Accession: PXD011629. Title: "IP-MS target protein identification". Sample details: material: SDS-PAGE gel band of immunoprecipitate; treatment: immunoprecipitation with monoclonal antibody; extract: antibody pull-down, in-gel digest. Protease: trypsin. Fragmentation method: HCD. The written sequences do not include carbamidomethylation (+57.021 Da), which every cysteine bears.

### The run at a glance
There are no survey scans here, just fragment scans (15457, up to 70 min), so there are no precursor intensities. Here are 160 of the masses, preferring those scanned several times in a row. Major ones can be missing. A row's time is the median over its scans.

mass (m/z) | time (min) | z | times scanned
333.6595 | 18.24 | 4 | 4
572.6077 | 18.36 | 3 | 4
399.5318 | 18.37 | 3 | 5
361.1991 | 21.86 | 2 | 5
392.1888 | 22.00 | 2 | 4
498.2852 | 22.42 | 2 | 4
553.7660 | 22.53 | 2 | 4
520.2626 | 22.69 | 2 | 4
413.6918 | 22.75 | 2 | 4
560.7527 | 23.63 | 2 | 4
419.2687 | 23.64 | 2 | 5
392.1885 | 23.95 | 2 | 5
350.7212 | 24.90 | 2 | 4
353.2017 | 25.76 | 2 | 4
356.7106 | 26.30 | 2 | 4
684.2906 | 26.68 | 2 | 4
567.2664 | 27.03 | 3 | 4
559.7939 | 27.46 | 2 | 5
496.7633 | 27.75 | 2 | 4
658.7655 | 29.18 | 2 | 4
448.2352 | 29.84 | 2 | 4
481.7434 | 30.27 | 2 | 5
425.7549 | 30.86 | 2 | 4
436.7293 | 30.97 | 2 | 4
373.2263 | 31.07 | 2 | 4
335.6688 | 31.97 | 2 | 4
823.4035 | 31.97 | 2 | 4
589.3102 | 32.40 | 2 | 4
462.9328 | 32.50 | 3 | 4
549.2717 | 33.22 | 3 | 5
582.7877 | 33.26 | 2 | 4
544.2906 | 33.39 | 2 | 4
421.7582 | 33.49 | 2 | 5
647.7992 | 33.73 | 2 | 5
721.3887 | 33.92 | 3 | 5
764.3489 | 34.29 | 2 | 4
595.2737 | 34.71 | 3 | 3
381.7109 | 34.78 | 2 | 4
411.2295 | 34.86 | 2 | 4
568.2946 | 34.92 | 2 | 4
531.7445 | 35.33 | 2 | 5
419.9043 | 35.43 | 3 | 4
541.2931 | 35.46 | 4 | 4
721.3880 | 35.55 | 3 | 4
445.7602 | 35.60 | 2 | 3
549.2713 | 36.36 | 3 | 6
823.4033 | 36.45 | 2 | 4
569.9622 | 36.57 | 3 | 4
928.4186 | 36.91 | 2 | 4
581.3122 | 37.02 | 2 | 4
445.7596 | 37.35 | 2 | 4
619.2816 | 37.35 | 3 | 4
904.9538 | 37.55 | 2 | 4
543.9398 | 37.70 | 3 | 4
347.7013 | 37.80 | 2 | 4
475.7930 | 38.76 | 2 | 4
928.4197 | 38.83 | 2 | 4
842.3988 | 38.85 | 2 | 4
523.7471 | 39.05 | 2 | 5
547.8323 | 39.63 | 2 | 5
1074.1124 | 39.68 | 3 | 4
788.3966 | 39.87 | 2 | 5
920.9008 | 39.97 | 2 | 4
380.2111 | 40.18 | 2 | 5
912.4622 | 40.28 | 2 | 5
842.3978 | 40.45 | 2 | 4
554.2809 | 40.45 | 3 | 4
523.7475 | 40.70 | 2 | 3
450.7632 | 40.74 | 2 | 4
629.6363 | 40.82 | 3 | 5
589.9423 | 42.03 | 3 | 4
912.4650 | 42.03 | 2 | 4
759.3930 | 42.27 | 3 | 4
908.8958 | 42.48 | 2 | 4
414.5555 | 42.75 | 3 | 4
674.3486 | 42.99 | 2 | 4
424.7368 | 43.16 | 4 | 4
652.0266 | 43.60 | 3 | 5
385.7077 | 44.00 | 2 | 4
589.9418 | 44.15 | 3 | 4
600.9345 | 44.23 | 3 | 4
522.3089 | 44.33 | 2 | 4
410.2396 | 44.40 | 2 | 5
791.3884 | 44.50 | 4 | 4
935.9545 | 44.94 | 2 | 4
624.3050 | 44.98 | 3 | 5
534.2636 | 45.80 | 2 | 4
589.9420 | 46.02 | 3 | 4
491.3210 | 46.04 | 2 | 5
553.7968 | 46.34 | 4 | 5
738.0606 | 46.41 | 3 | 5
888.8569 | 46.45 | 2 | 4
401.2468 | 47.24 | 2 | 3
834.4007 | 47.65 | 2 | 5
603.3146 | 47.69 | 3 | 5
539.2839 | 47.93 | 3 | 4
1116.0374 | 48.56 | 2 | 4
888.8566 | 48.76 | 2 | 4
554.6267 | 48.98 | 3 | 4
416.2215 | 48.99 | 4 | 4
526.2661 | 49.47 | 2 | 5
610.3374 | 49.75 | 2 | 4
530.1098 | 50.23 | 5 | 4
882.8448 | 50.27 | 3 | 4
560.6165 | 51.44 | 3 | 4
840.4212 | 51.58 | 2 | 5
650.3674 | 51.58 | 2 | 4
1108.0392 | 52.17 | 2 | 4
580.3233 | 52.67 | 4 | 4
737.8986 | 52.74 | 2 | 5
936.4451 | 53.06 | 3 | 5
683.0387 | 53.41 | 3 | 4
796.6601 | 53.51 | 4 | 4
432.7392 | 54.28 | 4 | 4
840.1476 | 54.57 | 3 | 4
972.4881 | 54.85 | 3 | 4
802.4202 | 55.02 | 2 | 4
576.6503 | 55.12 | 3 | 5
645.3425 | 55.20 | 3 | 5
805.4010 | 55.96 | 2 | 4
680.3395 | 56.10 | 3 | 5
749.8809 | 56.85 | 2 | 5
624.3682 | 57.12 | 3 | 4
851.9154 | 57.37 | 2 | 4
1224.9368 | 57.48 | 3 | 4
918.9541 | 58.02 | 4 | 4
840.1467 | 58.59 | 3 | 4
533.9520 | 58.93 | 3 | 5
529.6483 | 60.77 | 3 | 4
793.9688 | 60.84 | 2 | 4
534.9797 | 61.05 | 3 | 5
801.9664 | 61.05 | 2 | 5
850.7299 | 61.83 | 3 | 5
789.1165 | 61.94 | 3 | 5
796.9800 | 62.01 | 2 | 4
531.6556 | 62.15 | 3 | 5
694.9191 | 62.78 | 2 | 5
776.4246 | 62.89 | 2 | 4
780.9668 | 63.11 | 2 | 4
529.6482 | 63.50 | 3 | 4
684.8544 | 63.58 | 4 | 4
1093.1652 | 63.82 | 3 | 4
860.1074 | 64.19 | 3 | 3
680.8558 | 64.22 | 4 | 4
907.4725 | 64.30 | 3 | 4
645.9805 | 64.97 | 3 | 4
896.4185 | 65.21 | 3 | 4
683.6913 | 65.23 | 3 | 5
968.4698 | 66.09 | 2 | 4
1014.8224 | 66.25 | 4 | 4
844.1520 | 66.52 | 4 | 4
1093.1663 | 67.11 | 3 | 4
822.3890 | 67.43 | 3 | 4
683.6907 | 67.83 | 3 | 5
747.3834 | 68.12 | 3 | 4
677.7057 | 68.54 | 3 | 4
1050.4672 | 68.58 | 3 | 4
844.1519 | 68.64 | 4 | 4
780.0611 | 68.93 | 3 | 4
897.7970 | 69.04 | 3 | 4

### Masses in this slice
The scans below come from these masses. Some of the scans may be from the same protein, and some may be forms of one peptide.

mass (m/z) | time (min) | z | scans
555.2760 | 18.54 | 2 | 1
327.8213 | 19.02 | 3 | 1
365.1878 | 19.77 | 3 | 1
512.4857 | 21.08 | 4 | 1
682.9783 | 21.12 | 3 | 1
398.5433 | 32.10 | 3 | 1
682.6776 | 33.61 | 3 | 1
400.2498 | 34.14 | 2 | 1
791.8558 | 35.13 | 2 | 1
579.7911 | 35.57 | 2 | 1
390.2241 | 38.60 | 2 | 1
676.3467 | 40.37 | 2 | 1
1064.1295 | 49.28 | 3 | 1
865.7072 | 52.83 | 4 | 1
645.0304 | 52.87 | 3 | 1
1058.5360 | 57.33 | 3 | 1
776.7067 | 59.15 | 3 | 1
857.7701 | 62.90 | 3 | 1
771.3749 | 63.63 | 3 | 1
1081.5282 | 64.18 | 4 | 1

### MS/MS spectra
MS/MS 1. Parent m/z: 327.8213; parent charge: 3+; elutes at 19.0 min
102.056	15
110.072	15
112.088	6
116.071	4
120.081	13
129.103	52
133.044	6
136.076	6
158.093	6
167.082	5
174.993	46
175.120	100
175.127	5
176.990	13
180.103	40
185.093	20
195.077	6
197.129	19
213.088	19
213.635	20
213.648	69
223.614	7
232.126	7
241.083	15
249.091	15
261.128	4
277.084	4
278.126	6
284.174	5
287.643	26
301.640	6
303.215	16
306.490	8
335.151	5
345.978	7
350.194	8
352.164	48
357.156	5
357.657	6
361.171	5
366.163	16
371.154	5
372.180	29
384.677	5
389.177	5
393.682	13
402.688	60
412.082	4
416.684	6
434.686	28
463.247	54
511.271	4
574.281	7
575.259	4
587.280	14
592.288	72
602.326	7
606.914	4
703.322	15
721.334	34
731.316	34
Rank 1: LM[+15.9949]EECKR (prob. 0.98)
Matched peaks:
102.056 → immonium E
112.088 → immonium R-17
133.044 → immonium C(cam)
158.093 → y1-17
175.120 → y1
197.129 → b2-64
223.614 → y3-17^2
232.126 → y3^2
261.128 → b2
287.643 → y4-18^2
303.215 → y2
306.490 → precursor-64^3
352.164 → y5-18^2
361.171 → y5^2
402.688 → y6-64^2
434.686 → y6^2
463.247 → y3
574.281 → y4-18
575.259 → y4-17
592.288 → y4
703.322 → y5-18
721.334 → y5

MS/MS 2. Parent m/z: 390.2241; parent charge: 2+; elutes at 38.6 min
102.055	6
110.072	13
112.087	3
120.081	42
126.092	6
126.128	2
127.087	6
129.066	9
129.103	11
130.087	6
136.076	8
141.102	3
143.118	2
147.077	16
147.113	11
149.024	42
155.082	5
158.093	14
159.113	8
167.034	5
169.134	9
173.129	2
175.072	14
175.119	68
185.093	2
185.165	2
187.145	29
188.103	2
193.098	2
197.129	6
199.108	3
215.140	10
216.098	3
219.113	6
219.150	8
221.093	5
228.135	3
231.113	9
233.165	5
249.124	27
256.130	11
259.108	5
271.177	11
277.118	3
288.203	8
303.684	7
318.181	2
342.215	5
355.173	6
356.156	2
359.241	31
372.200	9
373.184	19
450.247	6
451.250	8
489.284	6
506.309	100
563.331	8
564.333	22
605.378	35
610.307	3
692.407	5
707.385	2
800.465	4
Rank 1: SSVFALR (prob. 0.99)
Matched peaks:
112.087 → immonium R-17
120.081 → immonium F
147.077 → a2
158.093 → y1-17
175.072 → b2
175.119 → y1
219.113 → internal FA
256.130 → b3-18
271.177 → y2-17
288.203 → y2
318.181 → internal VFA
342.215 → y3-17
359.241 → y3
489.284 → y4-17
506.309 → y4
605.378 → y5
692.407 → y6

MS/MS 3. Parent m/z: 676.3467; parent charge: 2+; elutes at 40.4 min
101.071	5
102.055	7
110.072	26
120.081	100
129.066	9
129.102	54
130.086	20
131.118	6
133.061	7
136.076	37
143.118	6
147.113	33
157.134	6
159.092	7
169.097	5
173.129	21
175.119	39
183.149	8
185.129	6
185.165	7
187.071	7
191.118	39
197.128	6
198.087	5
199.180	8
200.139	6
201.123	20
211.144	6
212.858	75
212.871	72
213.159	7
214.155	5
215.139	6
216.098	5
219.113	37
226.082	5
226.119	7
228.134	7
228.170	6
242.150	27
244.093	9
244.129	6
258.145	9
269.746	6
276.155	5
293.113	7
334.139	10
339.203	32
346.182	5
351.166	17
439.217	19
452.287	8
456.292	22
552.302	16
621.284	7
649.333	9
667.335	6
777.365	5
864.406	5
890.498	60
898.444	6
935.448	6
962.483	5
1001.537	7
Rank 1: unidentified

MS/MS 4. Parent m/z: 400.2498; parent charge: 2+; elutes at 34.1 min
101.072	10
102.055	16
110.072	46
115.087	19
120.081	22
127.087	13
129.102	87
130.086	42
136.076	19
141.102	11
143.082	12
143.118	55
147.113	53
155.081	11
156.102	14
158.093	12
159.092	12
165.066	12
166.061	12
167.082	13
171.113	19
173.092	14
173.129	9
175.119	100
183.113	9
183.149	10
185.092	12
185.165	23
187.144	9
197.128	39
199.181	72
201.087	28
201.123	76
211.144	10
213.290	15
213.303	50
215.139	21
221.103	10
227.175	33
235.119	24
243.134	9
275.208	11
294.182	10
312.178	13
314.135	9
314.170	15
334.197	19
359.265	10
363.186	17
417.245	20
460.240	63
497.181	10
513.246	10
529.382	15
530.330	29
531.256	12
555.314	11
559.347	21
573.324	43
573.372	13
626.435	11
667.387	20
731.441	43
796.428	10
Rank 1: LILPSEK (prob. 0.90)
Matched peaks:
102.055 → immonium E
129.102 → y1-18
130.086 → y1-17
147.113 → y1
199.181 → a2
227.175 → b2
314.135 → internal PSE
363.186 → y3
460.240 → y4
555.314 → y5-18
573.324 → y5

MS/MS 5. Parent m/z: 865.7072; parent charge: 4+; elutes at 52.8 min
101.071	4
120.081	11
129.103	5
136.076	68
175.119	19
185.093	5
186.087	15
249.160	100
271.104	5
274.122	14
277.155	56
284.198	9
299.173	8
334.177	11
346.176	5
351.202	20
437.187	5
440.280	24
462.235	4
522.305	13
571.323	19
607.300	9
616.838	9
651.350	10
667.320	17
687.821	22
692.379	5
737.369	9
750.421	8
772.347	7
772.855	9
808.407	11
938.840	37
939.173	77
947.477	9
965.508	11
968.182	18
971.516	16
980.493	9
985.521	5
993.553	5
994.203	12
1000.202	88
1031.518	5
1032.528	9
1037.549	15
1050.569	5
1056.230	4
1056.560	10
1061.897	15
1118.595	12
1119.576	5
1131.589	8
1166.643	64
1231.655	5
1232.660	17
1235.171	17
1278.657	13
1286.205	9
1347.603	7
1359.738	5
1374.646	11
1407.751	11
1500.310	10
Rank 1: YLGQPSPFTHPHLLRPGEVTPGLSQVEYALR (prob. 0.90)
Matched peaks:
101.071 → immonium Q
120.081 → immonium F
136.076 → immonium Y
175.119 → y1
185.093 → internal PS
186.087 → internal GQ
249.160 → a2
277.155 → b2
299.173 → internal LGQ
334.177 → b3
346.176 → internal PFT
462.235 → b4
522.305 → y4
616.838 → y11^2
651.350 → y5
667.320 → internal PSPFTH
750.421 → y6
938.840 → y25^3
939.173 → y25^3 isotope
965.508 → y8
1000.202 → y27^3
1061.897 → y29^3
1118.595 → y10-17
1166.643 → y21^2
1232.660 → y11
1235.171 → y22^2
1407.751 → y25^2

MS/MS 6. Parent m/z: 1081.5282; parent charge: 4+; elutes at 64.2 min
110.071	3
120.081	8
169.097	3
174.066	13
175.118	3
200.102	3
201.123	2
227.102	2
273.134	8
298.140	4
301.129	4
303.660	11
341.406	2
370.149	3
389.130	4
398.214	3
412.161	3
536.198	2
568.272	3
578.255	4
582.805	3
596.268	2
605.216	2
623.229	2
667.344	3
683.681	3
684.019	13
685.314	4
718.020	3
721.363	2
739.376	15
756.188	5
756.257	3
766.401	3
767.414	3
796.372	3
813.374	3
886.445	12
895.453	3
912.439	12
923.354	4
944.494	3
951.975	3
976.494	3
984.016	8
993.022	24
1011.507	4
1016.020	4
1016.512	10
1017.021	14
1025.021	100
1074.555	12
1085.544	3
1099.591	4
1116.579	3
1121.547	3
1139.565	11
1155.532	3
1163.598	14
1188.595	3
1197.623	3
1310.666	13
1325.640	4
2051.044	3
Rank 1: unassigned

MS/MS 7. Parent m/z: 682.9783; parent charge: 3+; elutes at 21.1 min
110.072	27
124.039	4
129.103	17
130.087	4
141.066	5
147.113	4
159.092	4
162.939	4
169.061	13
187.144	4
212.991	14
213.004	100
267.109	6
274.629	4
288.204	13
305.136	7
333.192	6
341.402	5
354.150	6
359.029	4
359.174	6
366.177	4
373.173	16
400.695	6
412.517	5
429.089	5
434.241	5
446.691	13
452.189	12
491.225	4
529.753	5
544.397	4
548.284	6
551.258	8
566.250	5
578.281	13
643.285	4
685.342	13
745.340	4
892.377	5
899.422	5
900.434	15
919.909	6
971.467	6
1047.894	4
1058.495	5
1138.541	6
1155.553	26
Rank 1: GQHEVHGM[+15.9949]PSANTHNTWK (prob. 0.99)
Matched peaks:
110.072 → immonium H
129.103 → y1-18
130.087 → y1-17
147.113 → y1
159.092 → immonium W
169.061 → b2-17
267.109 → internal HE
305.136 → b3-18
333.192 → y2
366.177 → internal HEV
373.173 → b7^2
434.241 → y3
446.691 → b8^2
452.189 → b4
529.753 → y9^2
548.284 → y4
551.258 → b5
578.281 → y10^2
643.285 → y11-17^2
685.342 → y5
745.340 → b7
892.377 → b8
900.434 → y7
971.467 → y8
1058.495 → y9
1155.553 → y10

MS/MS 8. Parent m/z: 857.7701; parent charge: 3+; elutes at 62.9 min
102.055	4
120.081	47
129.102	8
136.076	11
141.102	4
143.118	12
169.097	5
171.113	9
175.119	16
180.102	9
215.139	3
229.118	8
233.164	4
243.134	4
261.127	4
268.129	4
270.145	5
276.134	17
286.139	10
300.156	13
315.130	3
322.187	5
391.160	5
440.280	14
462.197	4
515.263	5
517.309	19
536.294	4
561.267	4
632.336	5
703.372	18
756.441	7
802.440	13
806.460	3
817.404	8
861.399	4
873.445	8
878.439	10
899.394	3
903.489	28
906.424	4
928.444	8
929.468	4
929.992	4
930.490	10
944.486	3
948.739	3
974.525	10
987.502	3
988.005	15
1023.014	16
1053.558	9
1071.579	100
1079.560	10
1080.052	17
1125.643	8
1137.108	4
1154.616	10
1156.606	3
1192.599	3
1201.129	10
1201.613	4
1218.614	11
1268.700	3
Rank 1: FQDAVLANSFFIM[+15.9949]PATVADATAVR (prob. 0.99)
Matched peaks:
120.081 → immonium F
141.102 → internal PA-28
143.118 → internal AV-28
169.097 → internal PA
171.113 → internal AV
175.119 → y1
261.127 → internal IM[+15.9949]
270.145 → internal PAT
276.134 → b2
286.139 → internal DAV
315.130 → internal QDA
391.160 → b3
462.197 → b4
517.309 → y5
536.294 → y11^2
561.267 → b5
632.336 → y6
703.372 → y7
802.440 → y8
903.489 → y9
928.444 → b9-18
974.525 → y10
1071.579 → y11
1154.616 → y12-64
1218.614 → y12

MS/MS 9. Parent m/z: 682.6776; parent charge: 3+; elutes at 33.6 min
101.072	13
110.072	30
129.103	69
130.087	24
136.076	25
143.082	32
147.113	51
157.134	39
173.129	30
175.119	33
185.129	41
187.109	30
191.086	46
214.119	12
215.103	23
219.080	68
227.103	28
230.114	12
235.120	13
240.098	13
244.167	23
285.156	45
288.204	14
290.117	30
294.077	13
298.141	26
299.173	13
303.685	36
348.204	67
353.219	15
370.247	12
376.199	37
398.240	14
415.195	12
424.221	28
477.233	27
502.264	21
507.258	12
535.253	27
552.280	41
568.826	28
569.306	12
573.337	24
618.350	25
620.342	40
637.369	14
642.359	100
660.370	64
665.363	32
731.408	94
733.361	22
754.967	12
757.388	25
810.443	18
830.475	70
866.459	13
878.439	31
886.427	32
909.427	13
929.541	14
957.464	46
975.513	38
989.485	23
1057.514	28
Rank 1: SMAPEPTQSSTVVASAQQVK (prob. 0.90)
Matched peaks:
101.072 → immonium Q
129.103 → y1-18
130.087 → y1-17
147.113 → y1
191.086 → a2
219.080 → b2
230.114 → internal ASA
290.117 → b3
298.141 → internal APE
415.195 → internal SAQQ
573.337 → y5
642.359 → y6-18
660.370 → y6
731.408 → y7
830.475 → y8
929.541 → y9

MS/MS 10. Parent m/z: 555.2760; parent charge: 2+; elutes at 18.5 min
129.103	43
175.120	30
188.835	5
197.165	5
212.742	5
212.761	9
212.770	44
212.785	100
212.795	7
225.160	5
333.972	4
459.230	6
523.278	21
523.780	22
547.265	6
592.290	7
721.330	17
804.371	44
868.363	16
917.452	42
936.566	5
Relative to scan 1, the neutral mass is about 128.10 Da heavier. Shared peaks include that scan's y1, y4 and y5.
Rank 1: KLM[+15.9949]EECKR (prob. 0.98)
Matched peaks:
175.120 → y1
225.160 → b2-17
523.278 → precursor-64^2
523.780 → precursor-64^2 isotope
592.290 → y4
721.330 → y5
804.371 → y6-64
868.363 → y6
917.452 → y7-64

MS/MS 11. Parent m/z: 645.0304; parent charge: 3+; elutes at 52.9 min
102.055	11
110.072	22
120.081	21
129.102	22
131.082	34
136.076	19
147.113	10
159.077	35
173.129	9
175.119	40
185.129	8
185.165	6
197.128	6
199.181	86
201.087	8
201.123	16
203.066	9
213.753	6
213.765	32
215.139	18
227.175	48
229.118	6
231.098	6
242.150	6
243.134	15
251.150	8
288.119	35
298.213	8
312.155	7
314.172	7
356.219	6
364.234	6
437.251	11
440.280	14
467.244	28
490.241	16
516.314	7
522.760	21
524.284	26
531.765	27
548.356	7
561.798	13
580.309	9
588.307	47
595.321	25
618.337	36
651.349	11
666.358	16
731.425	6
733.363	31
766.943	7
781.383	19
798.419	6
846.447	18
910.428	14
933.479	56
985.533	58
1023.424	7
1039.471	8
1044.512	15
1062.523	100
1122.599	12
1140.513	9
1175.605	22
Rank 1: SAELALLLHPVDQANTLK (prob. 0.90)
Matched peaks:
102.055 → immonium E
110.072 → immonium H
129.102 → y1-18
131.082 → a2
147.113 → y1
159.077 → b2
288.119 → b3
298.213 → internal LAL
312.155 → internal PVD
314.172 → internal AEL
364.234 → internal LLH
561.798 → y10^2
618.337 → y11^2
731.425 → y13^2
766.943 → y14^2
985.533 → y9
1122.599 → y10
Further peaks fit a co-eluting peptide: GAISAEVYTEEDAASYVR, charge 3, m/z 644.31; its peaks: y1 175.119, b3 242.150, y3 437.251, y4 524.284, y5 595.321, y6 666.358, y7 781.383, y8 910.428, y9 1039.471, y10 1140.513

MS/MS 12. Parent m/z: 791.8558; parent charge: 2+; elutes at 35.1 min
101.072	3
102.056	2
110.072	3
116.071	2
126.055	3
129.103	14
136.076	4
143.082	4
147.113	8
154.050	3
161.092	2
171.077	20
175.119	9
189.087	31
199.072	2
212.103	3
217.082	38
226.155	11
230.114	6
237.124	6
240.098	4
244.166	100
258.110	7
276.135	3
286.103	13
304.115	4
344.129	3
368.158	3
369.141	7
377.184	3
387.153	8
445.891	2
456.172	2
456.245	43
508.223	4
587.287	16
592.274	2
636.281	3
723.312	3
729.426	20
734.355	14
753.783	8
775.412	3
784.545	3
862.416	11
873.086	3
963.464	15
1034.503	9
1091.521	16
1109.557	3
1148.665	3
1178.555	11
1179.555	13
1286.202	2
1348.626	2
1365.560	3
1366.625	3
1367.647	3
Rank 1: SESTSGATQFMPDPK (prob. 0.99)
Matched peaks:
101.072 → immonium Q
102.056 → immonium E
129.103 → y1-18
147.113 → y1
189.087 → a2
199.072 → b2-18
212.103 → internal TQ-18
217.082 → b2
226.155 → y2-18
230.114 → internal TQ
244.166 → y2
276.135 → internal QF
286.103 → b3-18
304.115 → b3
344.129 → internal MPD
377.184 → internal TQF
387.153 → b4-18
456.245 → y4
508.223 → internal TQFM
587.287 → y5
734.355 → y6
862.416 → y7
963.464 → y8
1034.503 → y9
1091.521 → y10
1178.555 → y11
1179.555 → y11 isotope
1348.626 → y13-18
1366.625 → y13

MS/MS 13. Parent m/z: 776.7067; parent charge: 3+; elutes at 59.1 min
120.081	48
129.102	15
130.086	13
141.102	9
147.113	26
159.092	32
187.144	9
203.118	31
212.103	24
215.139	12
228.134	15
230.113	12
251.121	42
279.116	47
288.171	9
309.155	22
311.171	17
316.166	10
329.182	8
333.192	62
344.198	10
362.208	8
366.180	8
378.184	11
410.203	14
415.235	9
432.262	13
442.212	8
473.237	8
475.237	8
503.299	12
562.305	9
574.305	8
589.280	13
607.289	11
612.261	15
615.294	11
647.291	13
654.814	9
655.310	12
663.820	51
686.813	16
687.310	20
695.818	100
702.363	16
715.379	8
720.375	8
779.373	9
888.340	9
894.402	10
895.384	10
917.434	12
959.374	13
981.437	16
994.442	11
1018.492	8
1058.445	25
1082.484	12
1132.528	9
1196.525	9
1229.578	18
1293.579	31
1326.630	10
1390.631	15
Rank 1: FMVQTIFAPPNTSDM[+15.9949]EAVWK (prob. 0.99)
Matched peaks:
120.081 → immonium F
129.102 → y1-18
130.086 → y1-17
147.113 → y1
159.092 → immonium W
187.144 → internal TI-28
212.103 → internal PN
215.139 → internal TI
228.134 → internal VQ
230.113 → internal QT
251.121 → a2
279.116 → b2
309.155 → internal PPN
311.171 → internal VQT-18
316.166 → y2-17
329.182 → internal VQT
333.192 → y2
344.198 → internal TIF-18
362.208 → internal TIF
378.184 → b3
410.203 → internal PPNT
415.235 → y3-17
432.262 → y3
503.299 → y4
589.280 → b5-18
607.289 → b5
612.261 → internal PPNTSD
615.294 → y11-64^2
647.291 → y11^2
663.820 → y12-64^2
686.813 → y12-18^2
687.310 → y12-17^2
695.818 → y12^2
702.363 → b6-18
715.379 → y6-64
720.375 → b6
779.373 → y6
894.402 → y7
917.434 → y8-64
981.437 → y8
1082.484 → y9
1132.528 → y10-64
1196.525 → y10
1229.578 → y11-64
1293.579 → y11
1326.630 → y12-64
1390.631 → y12

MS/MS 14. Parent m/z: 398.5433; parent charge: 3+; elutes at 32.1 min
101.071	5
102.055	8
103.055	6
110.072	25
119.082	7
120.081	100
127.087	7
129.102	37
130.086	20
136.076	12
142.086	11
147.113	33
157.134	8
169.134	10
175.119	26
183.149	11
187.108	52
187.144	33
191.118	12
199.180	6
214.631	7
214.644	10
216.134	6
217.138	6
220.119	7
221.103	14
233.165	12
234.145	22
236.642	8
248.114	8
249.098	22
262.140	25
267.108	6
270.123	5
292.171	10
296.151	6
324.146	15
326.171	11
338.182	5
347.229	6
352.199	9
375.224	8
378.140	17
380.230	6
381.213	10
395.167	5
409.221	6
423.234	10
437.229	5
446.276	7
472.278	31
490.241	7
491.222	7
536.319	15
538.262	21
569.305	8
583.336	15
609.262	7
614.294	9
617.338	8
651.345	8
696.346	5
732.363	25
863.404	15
Rank 1: DVQHELPLDK (prob. 0.99)
Matched peaks:
101.071 → immonium Q
102.055 → immonium E
110.072 → immonium H
129.102 → y1-18
130.086 → y1-17
147.113 → y1
187.108 → a2
236.642 → y4^2
262.140 → y2
326.171 → internal PLD
375.224 → y3
395.167 → internal QHE
472.278 → y4
609.262 → b5

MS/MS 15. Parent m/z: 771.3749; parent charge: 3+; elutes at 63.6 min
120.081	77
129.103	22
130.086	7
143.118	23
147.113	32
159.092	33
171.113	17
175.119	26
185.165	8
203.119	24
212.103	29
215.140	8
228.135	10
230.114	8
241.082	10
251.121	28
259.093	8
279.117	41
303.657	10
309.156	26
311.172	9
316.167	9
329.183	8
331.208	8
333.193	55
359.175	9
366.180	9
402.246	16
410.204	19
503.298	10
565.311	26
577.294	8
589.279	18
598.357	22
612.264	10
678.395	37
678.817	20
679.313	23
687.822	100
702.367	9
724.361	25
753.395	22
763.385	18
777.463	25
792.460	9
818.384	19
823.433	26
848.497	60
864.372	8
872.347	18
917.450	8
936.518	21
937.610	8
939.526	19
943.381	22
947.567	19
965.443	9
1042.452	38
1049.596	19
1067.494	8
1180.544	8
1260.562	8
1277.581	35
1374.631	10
Against scan 13, this peptide measures about 16.00 Da lighter. Recurring here: that scan's b2, y1, y2 and y4. Moved by the same mass: that scan's y6 to 763.385, y8 to 965.443, y10 to 1180.544, y11 to 1277.581, y12 to 1374.631.
Rank 1: FMVQTIFAPPNTSDMEAVWK (prob. 0.90)
Matched peaks:
120.081 → immonium F
129.103 → y1-18
130.086 → y1-17
143.118 → internal AV-28
147.113 → y1
159.092 → immonium W
171.113 → internal AV
212.103 → internal PN
215.140 → internal TI
228.135 → internal VQ
230.114 → internal QT
251.121 → a2
279.117 → b2
309.156 → internal PPN
311.172 → internal VQT-18
316.167 → y2-17
329.183 → internal VQT
333.193 → y2
359.175 → internal MVQ
410.204 → internal PPNT
503.298 → y4
589.279 → b5-18
612.264 → internal PPNTSD
678.817 → y12-18^2
679.313 → y12-17^2
687.822 → y12^2
702.367 → b6-18
763.385 → y6
965.443 → y8
1180.544 → y10
1260.562 → y11-17
1277.581 → y11
1374.631 → y12
Further peaks fit a co-eluting peptide: QGQYSPMAIEEQVAVIYAGVR, charge 3, m/z 770.39; its peaks: y1 175.119, y3 331.208, y4 402.246, y5 565.311, y6 678.395, y7 777.463, y8 848.497, y9 947.567

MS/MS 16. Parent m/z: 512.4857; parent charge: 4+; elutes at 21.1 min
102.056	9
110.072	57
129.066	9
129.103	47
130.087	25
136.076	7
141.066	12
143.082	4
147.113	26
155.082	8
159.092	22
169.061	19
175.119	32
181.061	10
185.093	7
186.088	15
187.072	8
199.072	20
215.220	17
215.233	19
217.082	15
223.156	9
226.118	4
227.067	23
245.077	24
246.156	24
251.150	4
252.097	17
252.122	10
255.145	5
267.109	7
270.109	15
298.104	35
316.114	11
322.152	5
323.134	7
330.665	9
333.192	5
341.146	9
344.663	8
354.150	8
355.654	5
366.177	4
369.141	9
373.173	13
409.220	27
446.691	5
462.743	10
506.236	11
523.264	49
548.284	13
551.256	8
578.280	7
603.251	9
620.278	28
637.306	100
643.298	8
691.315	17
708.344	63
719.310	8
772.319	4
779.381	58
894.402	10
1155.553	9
Same neutral mass as scan 7, in a different charge state and at about the same time. Shared peaks include scan 7's b5, b7^2, b8^2, y1, y2, y4, y10 and y10^2.
Rank 1: GQHEVHGM[+15.9949]PSANTHNTWK (prob. 0.90)
Matched peaks:
102.056 → immonium E
110.072 → immonium H
129.103 → y1-18
130.087 → y1-17
147.113 → y1
159.092 → immonium W
169.061 → b2-17
186.088 → b2
333.192 → y2
344.663 → b6^2
366.177 → internal HEV
373.173 → b7^2
446.691 → b8^2
523.264 → a5
548.284 → y4
551.256 → b5
578.280 → y10^2
1155.553 → y10

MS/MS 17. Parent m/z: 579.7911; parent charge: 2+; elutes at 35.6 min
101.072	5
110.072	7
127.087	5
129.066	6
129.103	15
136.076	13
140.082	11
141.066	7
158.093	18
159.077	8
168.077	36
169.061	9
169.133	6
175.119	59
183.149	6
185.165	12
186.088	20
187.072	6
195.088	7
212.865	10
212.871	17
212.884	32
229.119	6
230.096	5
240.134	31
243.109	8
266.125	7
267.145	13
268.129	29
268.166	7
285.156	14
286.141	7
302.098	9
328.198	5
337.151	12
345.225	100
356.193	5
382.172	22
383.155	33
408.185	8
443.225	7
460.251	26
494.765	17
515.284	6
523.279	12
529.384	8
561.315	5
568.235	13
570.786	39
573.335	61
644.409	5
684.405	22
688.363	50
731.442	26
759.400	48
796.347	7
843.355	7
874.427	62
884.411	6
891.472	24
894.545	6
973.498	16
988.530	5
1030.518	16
Rank 1: QGVDGLADDIR (prob. 0.50); alternatively GQVDGLADDIR (prob. 0.20)
Matched peaks, assuming the first:
101.072 → a1
158.093 → a2
168.077 → b2-18
169.061 → b2-17
175.119 → y1
186.088 → b2
267.145 → b3-18
268.129 → b3-17
285.156 → b3
286.141 → internal DGL
302.098 → internal ADD
382.172 → b4-18
383.155 → b4-17
570.786 → precursor-18^2
759.400 → y7
874.427 → y8
973.498 → y9
1030.518 → y10

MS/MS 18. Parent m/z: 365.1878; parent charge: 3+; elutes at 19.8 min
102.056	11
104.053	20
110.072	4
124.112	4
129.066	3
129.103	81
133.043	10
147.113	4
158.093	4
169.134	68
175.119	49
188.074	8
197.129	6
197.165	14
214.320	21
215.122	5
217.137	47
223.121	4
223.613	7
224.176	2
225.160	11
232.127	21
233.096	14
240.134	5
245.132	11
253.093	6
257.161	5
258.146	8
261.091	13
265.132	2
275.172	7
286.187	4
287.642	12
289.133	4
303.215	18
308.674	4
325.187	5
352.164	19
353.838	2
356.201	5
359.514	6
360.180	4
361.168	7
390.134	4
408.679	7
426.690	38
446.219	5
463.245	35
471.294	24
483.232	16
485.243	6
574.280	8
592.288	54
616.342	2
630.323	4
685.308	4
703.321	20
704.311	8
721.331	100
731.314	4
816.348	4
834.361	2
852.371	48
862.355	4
Against scan 10, this peptide measures about 16.00 Da lighter. Recurring here: scan 10's y1, y4 and y5. Moved by the same mass: that scan's y6 to 852.371.
Rank 1: KLMEECKR (prob. 0.98)
Matched peaks:
102.056 → immonium E
104.053 → immonium M
133.043 → immonium C(cam)
158.093 → y1-17
175.119 → y1
217.137 → internal LM-28
223.613 → y3-17^2
224.176 → b2-18
225.160 → b2-17
232.127 → y3^2
233.096 → internal ME-28
245.132 → internal LM
261.091 → internal ME
286.187 → y2-17
287.642 → y4-18^2
289.133 → internal CK
303.215 → y2
352.164 → y5-18^2
356.201 → b3-17
359.514 → precursor-17^3
361.168 → y5^2
390.134 → internal MEE
426.690 → y6^2
446.219 → y3-17
463.245 → y3
483.232 → y7^2
485.243 → b4-17
574.280 → y4-18
592.288 → y4
703.321 → y5-18
704.311 → y5-17
721.331 → y5
834.361 → y6-18
852.371 → y6

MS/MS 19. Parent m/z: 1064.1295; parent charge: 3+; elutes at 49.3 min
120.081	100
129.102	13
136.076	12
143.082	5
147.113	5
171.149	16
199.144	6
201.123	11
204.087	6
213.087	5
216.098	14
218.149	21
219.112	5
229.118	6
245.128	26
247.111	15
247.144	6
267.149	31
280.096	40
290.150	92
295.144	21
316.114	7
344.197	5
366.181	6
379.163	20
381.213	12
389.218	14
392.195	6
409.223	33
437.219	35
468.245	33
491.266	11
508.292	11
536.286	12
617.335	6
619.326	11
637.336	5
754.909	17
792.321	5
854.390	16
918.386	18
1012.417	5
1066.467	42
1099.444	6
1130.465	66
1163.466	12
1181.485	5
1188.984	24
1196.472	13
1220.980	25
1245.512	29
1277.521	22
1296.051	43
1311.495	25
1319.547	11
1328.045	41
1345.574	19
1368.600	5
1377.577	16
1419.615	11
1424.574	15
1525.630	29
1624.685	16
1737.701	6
Rank 1: AAFFVTLDETEEGYRSEDPDTSM[+15.9949]DSYAK (prob. 0.99)
Matched peaks:
120.081 → immonium F
129.102 → y1-18
136.076 → immonium Y
143.082 → b2
147.113 → y1
201.123 → y2-17
213.087 → internal DP
218.149 → y2
219.112 → internal AF
229.118 → internal LD
247.144 → internal FV
267.149 → internal FF-28
290.150 → b3
295.144 → internal FF
316.114 → internal EEG
366.181 → internal AFF
381.213 → y3
409.223 → a4
437.219 → b4
468.245 → y4
508.292 → a5
536.286 → b5
619.326 → b6-18
637.336 → b6
854.390 → y8-64
918.386 → y8
1066.467 → y10-64
1130.465 → y10
1163.466 → y20^2
1188.984 → y21-64^2
1220.980 → y21^2
1277.521 → y22^2
1296.051 → b23-17^2
1328.045 → y23^2
1345.574 → y24-64^2
1377.577 → y24^2

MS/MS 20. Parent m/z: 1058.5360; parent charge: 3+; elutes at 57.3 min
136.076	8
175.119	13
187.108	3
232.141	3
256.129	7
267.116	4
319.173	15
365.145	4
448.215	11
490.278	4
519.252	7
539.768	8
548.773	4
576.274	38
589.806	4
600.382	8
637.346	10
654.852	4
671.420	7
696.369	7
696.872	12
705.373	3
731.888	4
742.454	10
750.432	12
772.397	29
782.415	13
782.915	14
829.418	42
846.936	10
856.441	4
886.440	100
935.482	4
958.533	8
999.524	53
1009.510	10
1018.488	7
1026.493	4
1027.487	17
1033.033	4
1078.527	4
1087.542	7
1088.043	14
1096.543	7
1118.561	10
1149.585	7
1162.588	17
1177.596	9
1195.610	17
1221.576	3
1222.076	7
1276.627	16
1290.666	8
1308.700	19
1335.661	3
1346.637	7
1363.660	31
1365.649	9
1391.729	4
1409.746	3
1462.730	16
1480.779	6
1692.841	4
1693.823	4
Rank 1: unassigned

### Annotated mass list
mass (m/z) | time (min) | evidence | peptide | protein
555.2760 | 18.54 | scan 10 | KLM[+15.9949]EECKR | VAPA
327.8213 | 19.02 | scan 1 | LM[+15.9949]EECKR | VAPA
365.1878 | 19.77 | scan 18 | KLMEECKR | VAPA
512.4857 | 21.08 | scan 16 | GQHEVHGM[+15.9949]PSANTHNTWK | SDF2L1
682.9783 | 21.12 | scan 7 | GQHEVHGM[+15.9949]PSANTHNTWK | SDF2L1
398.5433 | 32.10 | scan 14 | DVQHELPLDK | NDUFAF1
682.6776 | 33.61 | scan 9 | SMAPEPTQSSTVVASAQQVK | BLTP3B
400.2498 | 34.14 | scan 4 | LILPSEK | VWA8 (or a close relative)
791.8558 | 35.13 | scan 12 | SESTSGATQFMPDPK | APOOL
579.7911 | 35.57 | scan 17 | QGVDGLADDIR (uncertain) | -
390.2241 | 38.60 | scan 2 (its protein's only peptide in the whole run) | SSVFALR | NDUFAF6 (rests on one peptide)
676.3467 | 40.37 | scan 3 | no label | -
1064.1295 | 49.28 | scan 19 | AAFFVTLDETEEGYRSEDPDTSM[+15.9949]DSYAK | CPT1A
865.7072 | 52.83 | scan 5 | YLGQPSPFTHPHLLRPGEVTPGLSQVEYALR | XPNPEP3
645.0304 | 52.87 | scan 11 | SAELALLLHPVDQANTLK | BLTP3B
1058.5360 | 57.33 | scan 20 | no label | -
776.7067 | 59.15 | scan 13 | FMVQTIFAPPNTSDM[+15.9949]EAVWK | VAPA
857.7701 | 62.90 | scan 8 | FQDAVLANSFFIM[+15.9949]PATVADATAVR | UBR4
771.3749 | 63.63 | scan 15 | FMVQTIFAPPNTSDMEAVWK | VAPA
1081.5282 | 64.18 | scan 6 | no label | -

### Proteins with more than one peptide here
- Scans 1, 10, 13, 15 and 18: 3 peptides of Vesicle-associated membrane protein-associated protein A (VAPA, Q9P0L0, Homo sapiens). These scans cover residues 95-114 and 174-181 of its 249 residues.
- Scans 9 and 11: 2 peptides of Bridge-like lipid transfer protein family member 3B (BLTP3B, A0JNW5, Homo sapiens). These scans cover residues 273-292 and 866-883 of its 1464 residues.